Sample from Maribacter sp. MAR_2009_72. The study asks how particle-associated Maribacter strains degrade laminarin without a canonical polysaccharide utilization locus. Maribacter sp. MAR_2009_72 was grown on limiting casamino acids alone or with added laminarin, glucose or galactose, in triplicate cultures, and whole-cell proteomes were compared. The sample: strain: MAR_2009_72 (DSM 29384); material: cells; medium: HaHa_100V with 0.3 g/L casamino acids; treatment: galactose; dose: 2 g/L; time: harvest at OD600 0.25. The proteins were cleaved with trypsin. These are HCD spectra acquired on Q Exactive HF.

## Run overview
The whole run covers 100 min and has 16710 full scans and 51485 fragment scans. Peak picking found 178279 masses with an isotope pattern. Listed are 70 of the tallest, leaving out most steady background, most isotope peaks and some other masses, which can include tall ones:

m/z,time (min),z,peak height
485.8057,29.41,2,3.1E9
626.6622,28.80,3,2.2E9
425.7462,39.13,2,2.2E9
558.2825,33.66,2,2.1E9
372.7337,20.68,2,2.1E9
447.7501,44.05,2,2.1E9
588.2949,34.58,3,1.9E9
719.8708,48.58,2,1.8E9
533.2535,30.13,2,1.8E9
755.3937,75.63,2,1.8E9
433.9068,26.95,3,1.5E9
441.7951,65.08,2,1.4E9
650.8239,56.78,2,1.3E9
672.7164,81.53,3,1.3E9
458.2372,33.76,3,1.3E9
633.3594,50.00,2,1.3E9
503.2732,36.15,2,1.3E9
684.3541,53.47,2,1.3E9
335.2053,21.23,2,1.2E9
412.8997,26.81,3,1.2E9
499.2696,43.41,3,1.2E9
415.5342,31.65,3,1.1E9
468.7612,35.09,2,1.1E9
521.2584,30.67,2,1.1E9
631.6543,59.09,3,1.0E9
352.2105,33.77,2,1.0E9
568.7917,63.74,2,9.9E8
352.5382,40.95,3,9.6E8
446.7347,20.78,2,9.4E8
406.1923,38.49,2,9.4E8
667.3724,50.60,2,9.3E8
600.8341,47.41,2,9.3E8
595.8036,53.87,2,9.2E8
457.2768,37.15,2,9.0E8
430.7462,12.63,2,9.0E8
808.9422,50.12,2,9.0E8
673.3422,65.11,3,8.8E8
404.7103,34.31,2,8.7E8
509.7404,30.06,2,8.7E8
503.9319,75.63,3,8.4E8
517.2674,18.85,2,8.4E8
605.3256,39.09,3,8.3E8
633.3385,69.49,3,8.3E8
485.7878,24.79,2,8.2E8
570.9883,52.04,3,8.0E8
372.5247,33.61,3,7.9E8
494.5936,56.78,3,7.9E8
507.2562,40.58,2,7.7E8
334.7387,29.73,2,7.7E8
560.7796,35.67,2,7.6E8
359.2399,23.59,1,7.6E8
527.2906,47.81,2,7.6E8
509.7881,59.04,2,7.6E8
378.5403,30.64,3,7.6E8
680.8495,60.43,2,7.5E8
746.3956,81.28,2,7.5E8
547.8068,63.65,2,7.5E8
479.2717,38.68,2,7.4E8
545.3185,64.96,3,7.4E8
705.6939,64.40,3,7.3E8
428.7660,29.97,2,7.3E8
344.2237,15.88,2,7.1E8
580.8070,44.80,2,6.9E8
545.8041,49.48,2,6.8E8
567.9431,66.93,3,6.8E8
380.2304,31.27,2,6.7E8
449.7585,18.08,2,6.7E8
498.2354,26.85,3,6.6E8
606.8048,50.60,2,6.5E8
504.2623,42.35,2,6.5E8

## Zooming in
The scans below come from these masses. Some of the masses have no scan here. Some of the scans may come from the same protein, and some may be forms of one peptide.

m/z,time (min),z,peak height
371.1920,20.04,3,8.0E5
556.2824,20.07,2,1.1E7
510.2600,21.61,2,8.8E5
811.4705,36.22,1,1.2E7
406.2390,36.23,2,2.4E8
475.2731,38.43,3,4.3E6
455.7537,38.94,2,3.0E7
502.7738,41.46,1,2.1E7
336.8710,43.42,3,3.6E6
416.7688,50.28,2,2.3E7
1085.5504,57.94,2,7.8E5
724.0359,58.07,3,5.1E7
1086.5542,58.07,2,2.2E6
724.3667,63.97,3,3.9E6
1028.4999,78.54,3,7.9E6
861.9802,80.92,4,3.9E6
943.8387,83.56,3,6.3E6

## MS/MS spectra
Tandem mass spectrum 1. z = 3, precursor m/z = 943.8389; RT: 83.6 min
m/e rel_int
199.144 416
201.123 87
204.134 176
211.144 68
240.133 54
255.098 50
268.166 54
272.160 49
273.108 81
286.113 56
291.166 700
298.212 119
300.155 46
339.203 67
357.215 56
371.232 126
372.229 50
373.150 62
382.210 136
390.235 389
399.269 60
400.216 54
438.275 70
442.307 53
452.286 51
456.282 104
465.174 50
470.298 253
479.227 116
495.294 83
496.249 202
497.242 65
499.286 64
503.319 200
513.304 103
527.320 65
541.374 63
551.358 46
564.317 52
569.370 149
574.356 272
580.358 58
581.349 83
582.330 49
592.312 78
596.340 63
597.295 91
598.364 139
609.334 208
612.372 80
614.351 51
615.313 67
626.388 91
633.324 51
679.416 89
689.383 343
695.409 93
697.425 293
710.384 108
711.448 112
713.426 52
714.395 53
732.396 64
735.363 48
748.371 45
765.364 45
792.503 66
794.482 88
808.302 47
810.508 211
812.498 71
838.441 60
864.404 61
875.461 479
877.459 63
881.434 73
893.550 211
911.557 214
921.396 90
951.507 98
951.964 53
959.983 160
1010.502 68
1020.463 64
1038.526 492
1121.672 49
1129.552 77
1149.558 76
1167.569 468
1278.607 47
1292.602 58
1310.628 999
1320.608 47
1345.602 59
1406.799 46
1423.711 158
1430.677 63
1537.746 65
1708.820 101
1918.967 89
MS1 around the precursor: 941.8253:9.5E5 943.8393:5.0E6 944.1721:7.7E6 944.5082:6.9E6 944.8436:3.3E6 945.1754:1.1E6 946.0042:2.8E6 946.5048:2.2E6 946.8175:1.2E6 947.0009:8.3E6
Marked peaks: -
Candidates, best first: none found

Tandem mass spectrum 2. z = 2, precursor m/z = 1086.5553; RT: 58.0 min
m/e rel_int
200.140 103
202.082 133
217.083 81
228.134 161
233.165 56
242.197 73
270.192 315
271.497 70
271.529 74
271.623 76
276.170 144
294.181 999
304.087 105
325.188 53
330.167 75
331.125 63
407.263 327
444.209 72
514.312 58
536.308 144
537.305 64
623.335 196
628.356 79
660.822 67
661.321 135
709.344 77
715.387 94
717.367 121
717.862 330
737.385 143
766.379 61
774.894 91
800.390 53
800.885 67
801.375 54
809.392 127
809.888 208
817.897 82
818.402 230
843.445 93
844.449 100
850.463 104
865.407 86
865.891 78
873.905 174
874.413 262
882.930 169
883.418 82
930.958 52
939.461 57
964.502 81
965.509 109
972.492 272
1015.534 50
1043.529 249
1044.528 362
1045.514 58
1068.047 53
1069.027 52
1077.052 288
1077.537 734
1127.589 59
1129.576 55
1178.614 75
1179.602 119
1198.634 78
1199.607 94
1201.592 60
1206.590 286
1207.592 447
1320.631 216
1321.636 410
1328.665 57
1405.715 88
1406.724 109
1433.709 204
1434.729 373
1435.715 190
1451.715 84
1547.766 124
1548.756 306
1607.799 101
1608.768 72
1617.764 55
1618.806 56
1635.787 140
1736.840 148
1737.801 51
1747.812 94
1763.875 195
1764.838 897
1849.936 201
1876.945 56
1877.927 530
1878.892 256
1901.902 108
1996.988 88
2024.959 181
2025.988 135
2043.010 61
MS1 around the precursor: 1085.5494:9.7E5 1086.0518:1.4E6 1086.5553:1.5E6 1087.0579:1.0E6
Marked peaks:
y2+: 294.18
y3+: 407.26
y4+: 536.31
y5+: 623.34
y6+: 737.39
y7+: 850.46
y8+: 964.50
y9+: 1127.59
b2+: 270.19
b4+: 514.31
b5+: 628.36
b6+: 715.39
b7+: 843.45
b8+: 972.49
b9+: 1043.53
b10+: 1206.59
b11+: 1320.63
b11++: 660.82
b12+: 1433.71
b12++: 717.37
b13+: 1547.77
b14++: 817.90
b16+: 1876.95
y2-H2O+: 276.17
y17-NH3+: 1996.99
b14-NH3+: 1617.76
b14-NH3++: 809.39
b15-NH3++: 873.91
a2+: 242.20
a9+: 1015.53
a12+: 1405.72
p-NH3++: 1077.05
SEI internal: 330.17
NSE internal: 331.13
LNSE internal: 444.21
b11++ isotope: 661.32
b14-NH3++ isotope: 809.89
b14++ isotope: 818.40
b7+ isotope: 844.45
b15-NH3++ isotope: 874.41
y8+ isotope: 965.51
b9+ isotope: 1044.53
b10+ isotope: 1207.59
b11+ isotope: 1321.64
a12+ isotope: 1406.72
Candidates, best first:
* RLPFNSQEAYNLNSEIFK picked at isotope +2, probable

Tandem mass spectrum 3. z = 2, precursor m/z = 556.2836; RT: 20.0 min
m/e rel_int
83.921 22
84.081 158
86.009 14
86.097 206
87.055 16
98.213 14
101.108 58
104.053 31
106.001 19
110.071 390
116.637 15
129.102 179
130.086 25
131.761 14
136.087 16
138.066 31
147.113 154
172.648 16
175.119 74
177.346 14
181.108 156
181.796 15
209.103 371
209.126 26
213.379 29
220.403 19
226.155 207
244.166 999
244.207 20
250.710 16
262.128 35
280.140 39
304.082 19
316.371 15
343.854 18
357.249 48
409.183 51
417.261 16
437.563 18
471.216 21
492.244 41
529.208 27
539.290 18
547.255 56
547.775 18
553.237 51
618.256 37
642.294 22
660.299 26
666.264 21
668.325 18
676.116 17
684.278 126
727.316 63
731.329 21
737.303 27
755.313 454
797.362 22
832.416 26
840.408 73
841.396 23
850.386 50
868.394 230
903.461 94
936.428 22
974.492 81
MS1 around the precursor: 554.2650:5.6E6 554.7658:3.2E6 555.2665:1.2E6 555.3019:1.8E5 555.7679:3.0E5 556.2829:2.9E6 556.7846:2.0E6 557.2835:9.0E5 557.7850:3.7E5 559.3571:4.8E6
Marked peaks:
y1+: 147.11
y2+: 244.17
y3+: 357.25
y8+: 832.42
y9+: 903.46
y10+: 974.49
b2+: 209.10
b3+: 280.14
b4+: 409.18
b6+: 553.24
b7+: 684.28
b8+: 755.31
b9+: 868.39
y1-H2O+: 129.10
y1-NH3+: 130.09
y2-H2O+: 226.16
b3-H2O+: 262.13
b7-H2O+: 666.26
b8-H2O+: 737.30
b9-H2O+: 850.39
a2+: 181.11
a8+: 727.32
a9+: 840.41
p-NH3++: 547.78
imm. K-NH3: 84.08
imm. L/I: 86.10
imm. K: 101.11
imm. M: 104.05
imm. H: 110.07
Candidates, best first:
* HAAESGMAIPK, secure

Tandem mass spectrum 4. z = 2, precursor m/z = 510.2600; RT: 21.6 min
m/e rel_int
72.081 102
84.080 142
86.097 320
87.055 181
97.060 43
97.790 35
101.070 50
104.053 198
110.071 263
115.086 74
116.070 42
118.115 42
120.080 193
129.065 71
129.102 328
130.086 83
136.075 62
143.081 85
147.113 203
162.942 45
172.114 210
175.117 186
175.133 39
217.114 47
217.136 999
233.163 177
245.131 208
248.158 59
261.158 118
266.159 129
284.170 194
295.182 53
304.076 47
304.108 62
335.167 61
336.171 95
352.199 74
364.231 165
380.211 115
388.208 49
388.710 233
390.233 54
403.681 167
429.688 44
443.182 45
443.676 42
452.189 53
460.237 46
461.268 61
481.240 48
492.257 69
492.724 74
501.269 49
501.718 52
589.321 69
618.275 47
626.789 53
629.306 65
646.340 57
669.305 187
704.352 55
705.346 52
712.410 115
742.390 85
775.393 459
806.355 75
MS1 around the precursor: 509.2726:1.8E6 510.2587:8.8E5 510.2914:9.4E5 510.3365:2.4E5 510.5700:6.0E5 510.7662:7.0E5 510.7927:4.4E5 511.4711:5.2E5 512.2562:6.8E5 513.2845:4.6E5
Marked peaks:
y1+: 147.11
y2+: 248.16
y4+: 390.23
y5+: 461.27
y6+: 589.32
y7+: 704.35
y8+: 775.39
y8++: 388.21
b2+: 245.13
y1-H2O+: 129.10
y1-NH3+: 130.09
a2+: 217.14
imm. K-NH3: 84.08
imm. L/I: 86.10
imm. Q: 101.07
imm. M: 104.05
Candidates, best first:
* MIADQAAATK, probable

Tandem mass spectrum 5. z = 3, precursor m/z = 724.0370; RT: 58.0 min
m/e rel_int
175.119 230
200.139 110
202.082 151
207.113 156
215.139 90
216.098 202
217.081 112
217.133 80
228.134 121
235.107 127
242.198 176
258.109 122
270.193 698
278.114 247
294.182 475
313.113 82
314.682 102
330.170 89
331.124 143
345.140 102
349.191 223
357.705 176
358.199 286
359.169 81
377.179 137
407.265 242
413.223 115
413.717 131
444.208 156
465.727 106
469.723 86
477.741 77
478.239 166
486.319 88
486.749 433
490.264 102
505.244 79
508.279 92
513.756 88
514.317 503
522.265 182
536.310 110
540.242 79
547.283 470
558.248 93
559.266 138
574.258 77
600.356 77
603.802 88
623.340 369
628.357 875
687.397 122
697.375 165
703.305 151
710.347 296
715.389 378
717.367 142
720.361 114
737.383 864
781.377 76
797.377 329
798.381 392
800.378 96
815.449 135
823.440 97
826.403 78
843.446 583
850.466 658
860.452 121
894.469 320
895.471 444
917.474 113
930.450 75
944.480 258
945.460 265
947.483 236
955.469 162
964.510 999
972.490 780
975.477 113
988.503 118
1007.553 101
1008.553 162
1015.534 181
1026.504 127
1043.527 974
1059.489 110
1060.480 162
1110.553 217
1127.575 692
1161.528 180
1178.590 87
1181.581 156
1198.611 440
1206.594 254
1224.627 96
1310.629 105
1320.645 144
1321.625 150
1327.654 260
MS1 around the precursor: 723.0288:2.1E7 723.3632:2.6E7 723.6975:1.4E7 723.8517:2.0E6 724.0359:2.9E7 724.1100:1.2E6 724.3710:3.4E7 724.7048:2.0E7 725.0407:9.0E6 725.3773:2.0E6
Marked peaks:
y2+: 294.18
y3+: 407.27
y4+: 536.31
y5+: 623.34
y6+: 737.38
y7+: 850.47
y8+: 964.51
y9+: 1127.58
y10+: 1198.61
y11+: 1327.65
b2+: 270.19
b4+: 514.32
b5+: 628.36
b5++: 314.68
b6+: 715.39
b6++: 358.20
b7+: 843.45
b8+: 972.49
b8++: 486.75
b9+: 1043.53
b9++: 522.27
b10+: 1206.59
b10++: 603.80
b11+: 1320.65
b12++: 717.37
y6-NH3+: 720.36
y8-NH3+: 947.48
y9-NH3+: 1110.55
y10-NH3+: 1181.58
y11-NH3+: 1310.63
b3-H2O++: 175.12
b6-H2O+: 697.38
b6-H2O++: 349.19
b7-H2O++: 413.22
b7-NH3++: 413.72
b8-NH3+: 955.47
b8-H2O++: 477.74
b8-NH3++: 478.24
b9-NH3+: 1026.50
b9-NH3++: 513.76
b16-NH3++: 930.45
a2+: 242.20
a4+: 486.32
a6+: 687.40
a7+: 815.45
a9+: 1015.53
a10+: 1178.59
NL-CO internal: 200.14
NS internal: 202.08
AY-CO internal: 207.11
SQ internal: 216.10
SE internal: 217.08
NL internal: 228.13
AY internal: 235.11
QE internal: 258.11
YN internal: 278.11
NSE-H2O internal: 313.11
NSE internal: 331.12
SQE internal: 345.14
PFN internal: 359.17
LNSE internal: 444.21
YNLN internal: 505.24
PFNSQE internal: 703.31
Candidates, best first:
* RLPFNSQEAYNLNSEIFK, secure
Apparently also in the isolation window: LTGLHETAAITDFSYGISDR (3+), giving b2+ 215.14, y3+ 377.18, y4+ 490.26, y5+ 547.28, y6+ 710.35, y7+ 797.38, b9+ 894.47, b10+ 1007.55

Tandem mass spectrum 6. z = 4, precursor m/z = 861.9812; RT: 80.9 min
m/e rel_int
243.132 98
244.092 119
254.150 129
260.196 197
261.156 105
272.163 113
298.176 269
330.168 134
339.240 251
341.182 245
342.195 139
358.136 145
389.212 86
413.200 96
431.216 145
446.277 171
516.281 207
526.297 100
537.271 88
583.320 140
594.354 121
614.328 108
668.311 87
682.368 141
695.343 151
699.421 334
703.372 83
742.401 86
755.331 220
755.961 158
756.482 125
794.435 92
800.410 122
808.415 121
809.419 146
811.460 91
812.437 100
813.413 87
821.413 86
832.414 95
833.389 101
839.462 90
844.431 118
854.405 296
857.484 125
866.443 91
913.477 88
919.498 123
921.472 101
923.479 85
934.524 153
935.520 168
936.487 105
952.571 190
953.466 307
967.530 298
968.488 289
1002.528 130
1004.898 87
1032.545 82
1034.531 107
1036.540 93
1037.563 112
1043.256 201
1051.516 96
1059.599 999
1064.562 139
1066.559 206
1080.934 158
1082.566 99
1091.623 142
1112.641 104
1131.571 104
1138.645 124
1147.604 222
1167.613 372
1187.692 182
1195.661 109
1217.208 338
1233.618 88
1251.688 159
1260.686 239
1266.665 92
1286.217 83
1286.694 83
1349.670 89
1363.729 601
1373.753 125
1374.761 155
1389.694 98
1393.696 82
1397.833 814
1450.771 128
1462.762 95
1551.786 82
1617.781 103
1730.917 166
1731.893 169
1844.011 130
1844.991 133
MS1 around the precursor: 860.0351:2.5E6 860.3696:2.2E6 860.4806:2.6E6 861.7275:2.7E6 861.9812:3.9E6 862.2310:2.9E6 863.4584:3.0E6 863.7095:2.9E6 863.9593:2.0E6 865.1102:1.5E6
Marked peaks:
y2+: 260.20
y3+: 446.28
y8+: 1059.60
y9+: 1187.69
y9++: 594.35
y11+: 1397.83
y11++: 699.42
y12++: 755.96
y15++: 934.52
y20++: 1217.21
y21+++: 857.48
y25+++: 1004.90
y26+++: 1043.26
y27+++: 1080.93
b4+: 431.22
b12+: 1349.67
b13+: 1462.76
b24+++: 919.50
b3-H2O+: 298.18
b4-H2O+: 413.20
b5-H2O+: 526.30
TID internal: 330.17
PLK internal: 339.24
NNE internal: 358.14
PFQQL internal: 614.33
PFQQLW internal: 800.41
Candidates, best first:
* TTIDLLTDHPLELINNELPLKPFQQLWIK picked at isotope +2, probable

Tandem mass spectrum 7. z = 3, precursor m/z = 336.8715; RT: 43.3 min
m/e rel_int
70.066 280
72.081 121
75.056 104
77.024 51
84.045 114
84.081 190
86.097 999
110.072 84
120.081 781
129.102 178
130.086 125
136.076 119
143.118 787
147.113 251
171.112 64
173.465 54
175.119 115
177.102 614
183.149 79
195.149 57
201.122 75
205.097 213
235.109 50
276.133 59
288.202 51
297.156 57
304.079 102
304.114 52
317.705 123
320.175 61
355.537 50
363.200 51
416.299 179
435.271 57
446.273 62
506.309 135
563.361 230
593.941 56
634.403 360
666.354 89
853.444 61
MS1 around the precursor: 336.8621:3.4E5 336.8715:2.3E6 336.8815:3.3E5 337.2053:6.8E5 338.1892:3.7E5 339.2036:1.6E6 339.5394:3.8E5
Marked peaks:
y1+: 147.11
y3+: 416.30
y4+: 563.36
y5+: 634.40
y5++: 317.71
b2+: 171.11
y1-H2O+: 129.10
y1-NH3+: 130.09
a2+: 143.12
GF-CO internal: 177.10
GF internal: 205.10
GFA internal: 276.13
imm. K-NH3: 84.08
imm. L/I: 86.10
imm. F: 120.08
Candidates, best first:
* GIGFAFIRK, secure

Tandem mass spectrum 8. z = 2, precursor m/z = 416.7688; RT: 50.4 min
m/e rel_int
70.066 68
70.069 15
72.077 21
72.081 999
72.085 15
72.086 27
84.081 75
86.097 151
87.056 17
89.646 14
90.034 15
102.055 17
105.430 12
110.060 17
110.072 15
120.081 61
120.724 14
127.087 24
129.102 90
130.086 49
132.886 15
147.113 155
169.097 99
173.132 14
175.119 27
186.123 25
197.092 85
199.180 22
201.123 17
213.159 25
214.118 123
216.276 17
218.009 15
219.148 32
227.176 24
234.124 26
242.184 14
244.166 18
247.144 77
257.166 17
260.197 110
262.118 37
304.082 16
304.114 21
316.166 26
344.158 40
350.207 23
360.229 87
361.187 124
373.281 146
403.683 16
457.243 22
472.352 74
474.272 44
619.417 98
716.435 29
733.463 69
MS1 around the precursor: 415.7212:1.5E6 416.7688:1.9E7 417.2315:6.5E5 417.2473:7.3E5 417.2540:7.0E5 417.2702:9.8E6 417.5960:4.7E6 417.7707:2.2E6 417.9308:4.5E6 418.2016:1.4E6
Marked peaks:
y1+: 147.11
y2+: 260.20
y3+: 373.28
y4+: 472.35
y5+: 619.42
y6+: 733.46
b2+: 214.12
b3+: 361.19
y1-H2O+: 129.10
y1-NH3+: 130.09
y2-H2O+: 242.18
y6-NH3+: 716.44
b2-NH3+: 197.09
b3-NH3+: 344.16
a2+: 186.12
LL-CO internal: 199.18
VL internal: 213.16
FV-CO internal: 219.15
LL internal: 227.18
NF-CO internal: 234.12
FV internal: 247.14
NF internal: 262.12
FVL internal: 360.23
NFVL internal: 474.27
imm. V: 72.08
imm. K-NH3: 84.08
imm. L/I: 86.10
imm. N: 87.06
imm. F: 120.08
Candidates, best first:
* VNFVLLK, secure

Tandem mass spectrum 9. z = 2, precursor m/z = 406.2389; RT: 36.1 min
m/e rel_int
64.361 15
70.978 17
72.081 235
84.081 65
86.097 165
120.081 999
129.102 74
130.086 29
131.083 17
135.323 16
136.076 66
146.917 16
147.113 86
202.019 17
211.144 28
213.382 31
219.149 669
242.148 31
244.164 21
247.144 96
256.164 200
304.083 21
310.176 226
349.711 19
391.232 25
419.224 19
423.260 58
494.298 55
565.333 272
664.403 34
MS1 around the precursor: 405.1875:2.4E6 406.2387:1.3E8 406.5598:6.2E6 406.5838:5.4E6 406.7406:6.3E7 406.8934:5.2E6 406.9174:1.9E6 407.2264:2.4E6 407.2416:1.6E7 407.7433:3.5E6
Marked peaks:
y1+: 147.11
y2+: 310.18
y3+: 423.26
y4+: 494.30
y5+: 565.33
y6+: 664.40
b2+: 247.14
y1-H2O+: 129.10
y1-NH3+: 130.09
a2+: 219.15
VAA internal: 242.15
AAL internal: 256.16
imm. V: 72.08
imm. K-NH3: 84.08
imm. L/I: 86.10
imm. F: 120.08
imm. Y: 136.08
Candidates, best first:
* FVAALYK, secure

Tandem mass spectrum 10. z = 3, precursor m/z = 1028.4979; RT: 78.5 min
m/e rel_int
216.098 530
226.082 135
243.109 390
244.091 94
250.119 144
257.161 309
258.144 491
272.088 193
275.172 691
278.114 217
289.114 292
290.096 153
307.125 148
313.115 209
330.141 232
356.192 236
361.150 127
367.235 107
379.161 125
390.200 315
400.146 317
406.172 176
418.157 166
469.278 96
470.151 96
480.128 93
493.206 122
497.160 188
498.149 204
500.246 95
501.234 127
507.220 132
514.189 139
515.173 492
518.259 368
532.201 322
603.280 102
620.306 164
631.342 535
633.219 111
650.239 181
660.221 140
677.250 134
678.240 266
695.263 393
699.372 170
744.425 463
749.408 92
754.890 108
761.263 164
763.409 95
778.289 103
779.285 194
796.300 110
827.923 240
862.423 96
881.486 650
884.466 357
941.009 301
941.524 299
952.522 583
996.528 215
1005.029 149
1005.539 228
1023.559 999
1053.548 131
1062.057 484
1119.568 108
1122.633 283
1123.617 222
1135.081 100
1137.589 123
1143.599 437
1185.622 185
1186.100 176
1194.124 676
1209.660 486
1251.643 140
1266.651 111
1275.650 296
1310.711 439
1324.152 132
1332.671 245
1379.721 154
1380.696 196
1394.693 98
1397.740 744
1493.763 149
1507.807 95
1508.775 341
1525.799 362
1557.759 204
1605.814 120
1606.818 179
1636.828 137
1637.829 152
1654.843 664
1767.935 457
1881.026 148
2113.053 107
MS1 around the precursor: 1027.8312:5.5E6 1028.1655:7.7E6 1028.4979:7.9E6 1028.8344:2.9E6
Marked peaks:
y2+: 275.17
y3+: 390.20
y4+: 518.26
y5+: 631.34
y6+: 744.43
y7+: 881.49
y8+: 952.52
y9+: 1023.56
y10+: 1122.63
y11+: 1209.66
y12+: 1310.71
y13+: 1397.74
y13++: 699.37
y14+: 1525.80
y14++: 763.41
y15+: 1654.84
y15++: 827.92
y16+: 1767.94
y16++: 884.47
y17+: 1881.03
y17++: 941.01
y18++: 1005.03
y19++: 1062.06
y20++: 1143.60
y21++: 1194.12
y22++: 1275.65
y23++: 1332.67
b3+: 290.10
b4+: 418.16
b5+: 532.20
b6+: 695.26
y2-H2O+: 257.16
y2-NH3+: 258.14
y4-H2O+: 500.25
y4-NH3+: 501.23
y9-H2O+: 1005.54
y13-H2O+: 1379.72
y14-H2O+: 1507.81
y14-NH3+: 1508.78
y14-NH3++: 754.89
y15-H2O+: 1636.83
y15-NH3+: 1637.83
y18-NH3++: 996.53
y19-NH3++: 1053.55
y20-NH3++: 1135.08
y22-H2O++: 1266.65
y23-NH3++: 1324.15
b3-H2O+: 272.09
b4-H2O+: 400.15
b5-H2O+: 514.19
b5-NH3+: 515.17
b6-H2O+: 677.25
b6-NH3+: 678.24
b7-NH3+: 779.29
SQ internal: 216.10
QN internal: 243.11
QD internal: 244.09
NY-CO internal: 250.12
NY internal: 278.11
SQN internal: 330.14
NQL internal: 356.19
NYT-H2O internal: 361.15
NYT internal: 379.16
QNY internal: 406.17
NQLL internal: 469.28
SQNY internal: 493.21
QNYT internal: 507.22
Candidates, best first:
* SDSQNYTYNQLLEQSTSVAAHLLQDQK picked at isotope +2, secure

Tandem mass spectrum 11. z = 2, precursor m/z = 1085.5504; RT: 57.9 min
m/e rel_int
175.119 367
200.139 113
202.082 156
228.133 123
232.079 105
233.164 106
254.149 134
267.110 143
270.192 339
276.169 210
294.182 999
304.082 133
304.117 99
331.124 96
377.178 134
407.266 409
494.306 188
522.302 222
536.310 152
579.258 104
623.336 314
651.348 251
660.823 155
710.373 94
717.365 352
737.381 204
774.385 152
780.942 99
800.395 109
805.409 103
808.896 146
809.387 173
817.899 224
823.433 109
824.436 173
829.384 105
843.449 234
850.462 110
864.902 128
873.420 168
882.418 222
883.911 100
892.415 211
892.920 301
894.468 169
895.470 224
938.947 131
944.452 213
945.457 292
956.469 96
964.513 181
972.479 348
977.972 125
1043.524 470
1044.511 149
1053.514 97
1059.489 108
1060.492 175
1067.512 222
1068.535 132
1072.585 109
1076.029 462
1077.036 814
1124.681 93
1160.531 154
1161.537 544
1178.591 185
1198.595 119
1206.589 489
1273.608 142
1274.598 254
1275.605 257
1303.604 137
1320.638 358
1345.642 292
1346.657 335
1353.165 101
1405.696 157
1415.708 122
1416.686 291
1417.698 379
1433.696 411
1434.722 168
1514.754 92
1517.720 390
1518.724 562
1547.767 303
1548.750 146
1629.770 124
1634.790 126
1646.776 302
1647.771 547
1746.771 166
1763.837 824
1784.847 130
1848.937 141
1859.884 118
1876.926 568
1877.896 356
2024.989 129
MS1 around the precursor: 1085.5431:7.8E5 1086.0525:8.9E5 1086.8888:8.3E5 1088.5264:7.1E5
The same neutral mass as scan 5, at another charge and at about the same time. Recurring here: that scan's y2+, y3+, y4+, y5+, y6+, y7+, y8+ and y10+.
Marked peaks:
y2+: 294.18
y3+: 407.27
y4+: 536.31
y5+: 623.34
y6+: 737.38
y7+: 850.46
y8+: 964.51
y10+: 1198.60
b2+: 270.19
b7+: 843.45
b8+: 972.48
b9+: 1043.52
b10+: 1206.59
b11+: 1320.64
b11++: 660.82
b12+: 1433.70
b12++: 717.37
b13+: 1547.77
b13++: 774.39
b14+: 1634.79
b14++: 817.90
b15+: 1763.84
b15++: 882.42
b16+: 1876.93
b16++: 938.95
y2-H2O+: 276.17
b11-NH3+: 1303.60
b12-H2O+: 1415.71
b12-NH3+: 1416.69
b14-H2O++: 808.90
b14-NH3++: 809.39
b15-H2O++: 873.42
b16-NH3+: 1859.88
a10+: 1178.59
p-NH3++: 1077.04
NL-CO internal: 200.14
NS internal: 202.08
NL internal: 228.13
NSE internal: 331.12
b12-NH3+ isotope: 1417.70
Candidates, best first:
* RLPFNSQEAYNLNSEIFK, secure
Apparently also in the isolation window: LTGLHETAAITDFSYGISDR (2+), giving y1+ 175.12, y3+ 377.18, b5+ 522.30, b6+ 651.35, b8+ 823.43, b9+ 894.47, y8+ 944.45, y11+ 1273.61

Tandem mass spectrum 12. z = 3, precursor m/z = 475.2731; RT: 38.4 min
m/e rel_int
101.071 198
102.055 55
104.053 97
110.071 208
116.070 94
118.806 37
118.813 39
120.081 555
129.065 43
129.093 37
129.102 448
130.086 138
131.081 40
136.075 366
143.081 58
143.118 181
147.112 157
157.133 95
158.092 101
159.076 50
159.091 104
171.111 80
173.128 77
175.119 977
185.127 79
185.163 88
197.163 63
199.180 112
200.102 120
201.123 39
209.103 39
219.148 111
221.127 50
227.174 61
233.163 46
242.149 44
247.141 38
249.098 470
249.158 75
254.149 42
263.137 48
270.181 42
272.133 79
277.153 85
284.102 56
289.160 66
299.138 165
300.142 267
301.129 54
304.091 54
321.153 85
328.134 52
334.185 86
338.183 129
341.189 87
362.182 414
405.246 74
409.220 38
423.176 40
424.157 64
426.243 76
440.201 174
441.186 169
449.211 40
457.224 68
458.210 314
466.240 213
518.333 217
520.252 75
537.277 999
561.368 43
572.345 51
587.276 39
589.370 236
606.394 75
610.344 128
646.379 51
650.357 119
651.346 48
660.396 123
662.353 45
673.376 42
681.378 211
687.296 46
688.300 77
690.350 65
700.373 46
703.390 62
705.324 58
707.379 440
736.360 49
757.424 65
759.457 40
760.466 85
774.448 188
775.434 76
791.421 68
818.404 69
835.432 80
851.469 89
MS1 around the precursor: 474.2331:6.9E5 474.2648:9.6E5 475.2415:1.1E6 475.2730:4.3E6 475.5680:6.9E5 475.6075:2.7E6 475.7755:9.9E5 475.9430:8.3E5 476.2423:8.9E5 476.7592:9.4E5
Marked peaks:
y1+: 175.12
y2+: 338.18
y3+: 466.24
y4+: 537.28
y5+: 650.36
y6+: 707.38
y7+: 835.43
b3+: 405.25
b4+: 518.33
b5+: 589.37
b7+: 774.45
y1-NH3+: 158.09
y2-NH3+: 321.15
y3-NH3+: 449.21
y4-NH3+: 520.25
y6-NH3+: 690.35
y7-NH3+: 818.40
b5-NH3+: 572.35
b7-NH3+: 757.42
GIA internal: 242.15
imm. Q: 101.07
imm. Y: 136.08
Candidates, best first:
* KYLIAQGIAQYR, secure

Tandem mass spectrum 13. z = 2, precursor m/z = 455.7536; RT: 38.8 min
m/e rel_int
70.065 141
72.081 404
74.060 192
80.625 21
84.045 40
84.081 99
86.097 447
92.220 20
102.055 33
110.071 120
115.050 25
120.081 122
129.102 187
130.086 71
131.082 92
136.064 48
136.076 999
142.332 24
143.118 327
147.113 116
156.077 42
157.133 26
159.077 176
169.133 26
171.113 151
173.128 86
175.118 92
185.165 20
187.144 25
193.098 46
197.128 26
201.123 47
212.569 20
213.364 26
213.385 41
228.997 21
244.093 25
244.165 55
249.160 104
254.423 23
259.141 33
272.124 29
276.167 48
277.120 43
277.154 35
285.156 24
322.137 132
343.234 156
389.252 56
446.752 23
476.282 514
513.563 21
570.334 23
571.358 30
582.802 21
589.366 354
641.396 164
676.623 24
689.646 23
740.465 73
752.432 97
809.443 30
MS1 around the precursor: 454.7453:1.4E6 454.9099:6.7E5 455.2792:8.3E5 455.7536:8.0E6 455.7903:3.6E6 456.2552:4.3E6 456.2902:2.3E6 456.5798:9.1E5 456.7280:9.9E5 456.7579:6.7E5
Marked peaks:
y1+: 175.12
y2+: 276.17
y3+: 389.25
y4+: 476.28
y5+: 589.37
y6+: 752.43
y7+: 809.44
b2+: 159.08
b3+: 322.14
y2-NH3+: 259.14
y5-H2O+: 571.36
a1+: 74.06
a2+: 131.08
p-H2O++: 446.75
LS-CO internal: 173.13
LS internal: 201.12
YL-CO internal: 249.16
YL internal: 277.15
imm. L/I: 86.10
imm. Y: 136.08
Candidates, best first:
* TGYLSLTR, secure

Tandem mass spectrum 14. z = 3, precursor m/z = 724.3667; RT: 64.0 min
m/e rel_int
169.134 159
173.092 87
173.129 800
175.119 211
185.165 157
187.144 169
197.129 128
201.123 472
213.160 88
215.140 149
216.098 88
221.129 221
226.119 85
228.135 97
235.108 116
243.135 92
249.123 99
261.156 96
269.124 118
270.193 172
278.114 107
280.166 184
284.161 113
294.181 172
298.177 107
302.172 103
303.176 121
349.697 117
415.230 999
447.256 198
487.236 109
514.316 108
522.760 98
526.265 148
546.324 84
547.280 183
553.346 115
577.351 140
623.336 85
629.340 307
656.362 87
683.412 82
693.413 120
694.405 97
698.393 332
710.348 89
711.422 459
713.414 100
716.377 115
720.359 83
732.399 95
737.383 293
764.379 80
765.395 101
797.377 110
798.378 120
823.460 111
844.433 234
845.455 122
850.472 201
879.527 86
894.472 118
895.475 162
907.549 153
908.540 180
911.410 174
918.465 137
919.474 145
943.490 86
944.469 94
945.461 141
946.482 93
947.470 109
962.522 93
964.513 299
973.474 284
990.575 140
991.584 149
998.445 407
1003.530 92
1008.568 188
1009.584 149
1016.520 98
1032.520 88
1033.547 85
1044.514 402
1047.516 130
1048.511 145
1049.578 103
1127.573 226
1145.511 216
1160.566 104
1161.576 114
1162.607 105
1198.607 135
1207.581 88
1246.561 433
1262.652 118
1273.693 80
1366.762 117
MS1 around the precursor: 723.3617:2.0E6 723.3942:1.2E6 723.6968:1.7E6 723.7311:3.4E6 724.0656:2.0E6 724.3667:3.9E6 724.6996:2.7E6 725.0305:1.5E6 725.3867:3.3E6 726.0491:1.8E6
Relative to scan 5, the neutral mass is about 0.99 Da heavier. The peaks in common include scan 5's b4+, y2+, y5+, y6+, y7+, y8+, y9+ and y10+. Moved by the same mass, divided by the ion's charge: that scan's b5+ to 629.34, b6+ to 716.38, b7+ to 844.43, b8+ to 973.47, b8++ to 487.24.
Marked peaks:
y2+: 294.18
y5+: 623.34
y6+: 737.38
y7+: 850.47
y8+: 964.51
y9+: 1127.57
y10+: 1198.61
b2+: 270.19
b4+: 514.32
b5+: 629.34
b6+: 716.38
b7+: 844.43
b8+: 973.47
b8++: 487.24
b9+: 1044.51
b9++: 522.76
b10+: 1207.58
y6-NH3+: 720.36
b3-H2O++: 175.12
a9+: 1016.52
Candidates, best first:
* RLPFN(deam)SQEAYNLNSEIFK, secure

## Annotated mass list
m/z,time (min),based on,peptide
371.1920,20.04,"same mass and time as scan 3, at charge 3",HAAESGMAIPK
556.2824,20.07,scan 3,HAAESGMAIPK
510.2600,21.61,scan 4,MIADQAAATK
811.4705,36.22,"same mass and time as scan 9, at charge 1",FVAALYK
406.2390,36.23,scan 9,FVAALYK
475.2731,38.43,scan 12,KYLIAQGIAQYR
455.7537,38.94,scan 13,TGYLSLTR
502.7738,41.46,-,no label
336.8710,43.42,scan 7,GIGFAFIRK
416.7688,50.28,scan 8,VNFVLLK
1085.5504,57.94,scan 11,RLPFNSQEAYNLNSEIFK
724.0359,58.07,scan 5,RLPFNSQEAYNLNSEIFK
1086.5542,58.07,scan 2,RLPFNSQEAYNLNSEIFK picked at isotope +2
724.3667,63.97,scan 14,RLPFN(deam)SQEAYNLNSEIFK
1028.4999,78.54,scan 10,SDSQNYTYNQLLEQSTSVAAHLLQDQK picked at isotope +2
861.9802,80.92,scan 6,TTIDLLTDHPLELINNELPLKPFQQLWIK picked at isotope +2
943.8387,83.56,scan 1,no label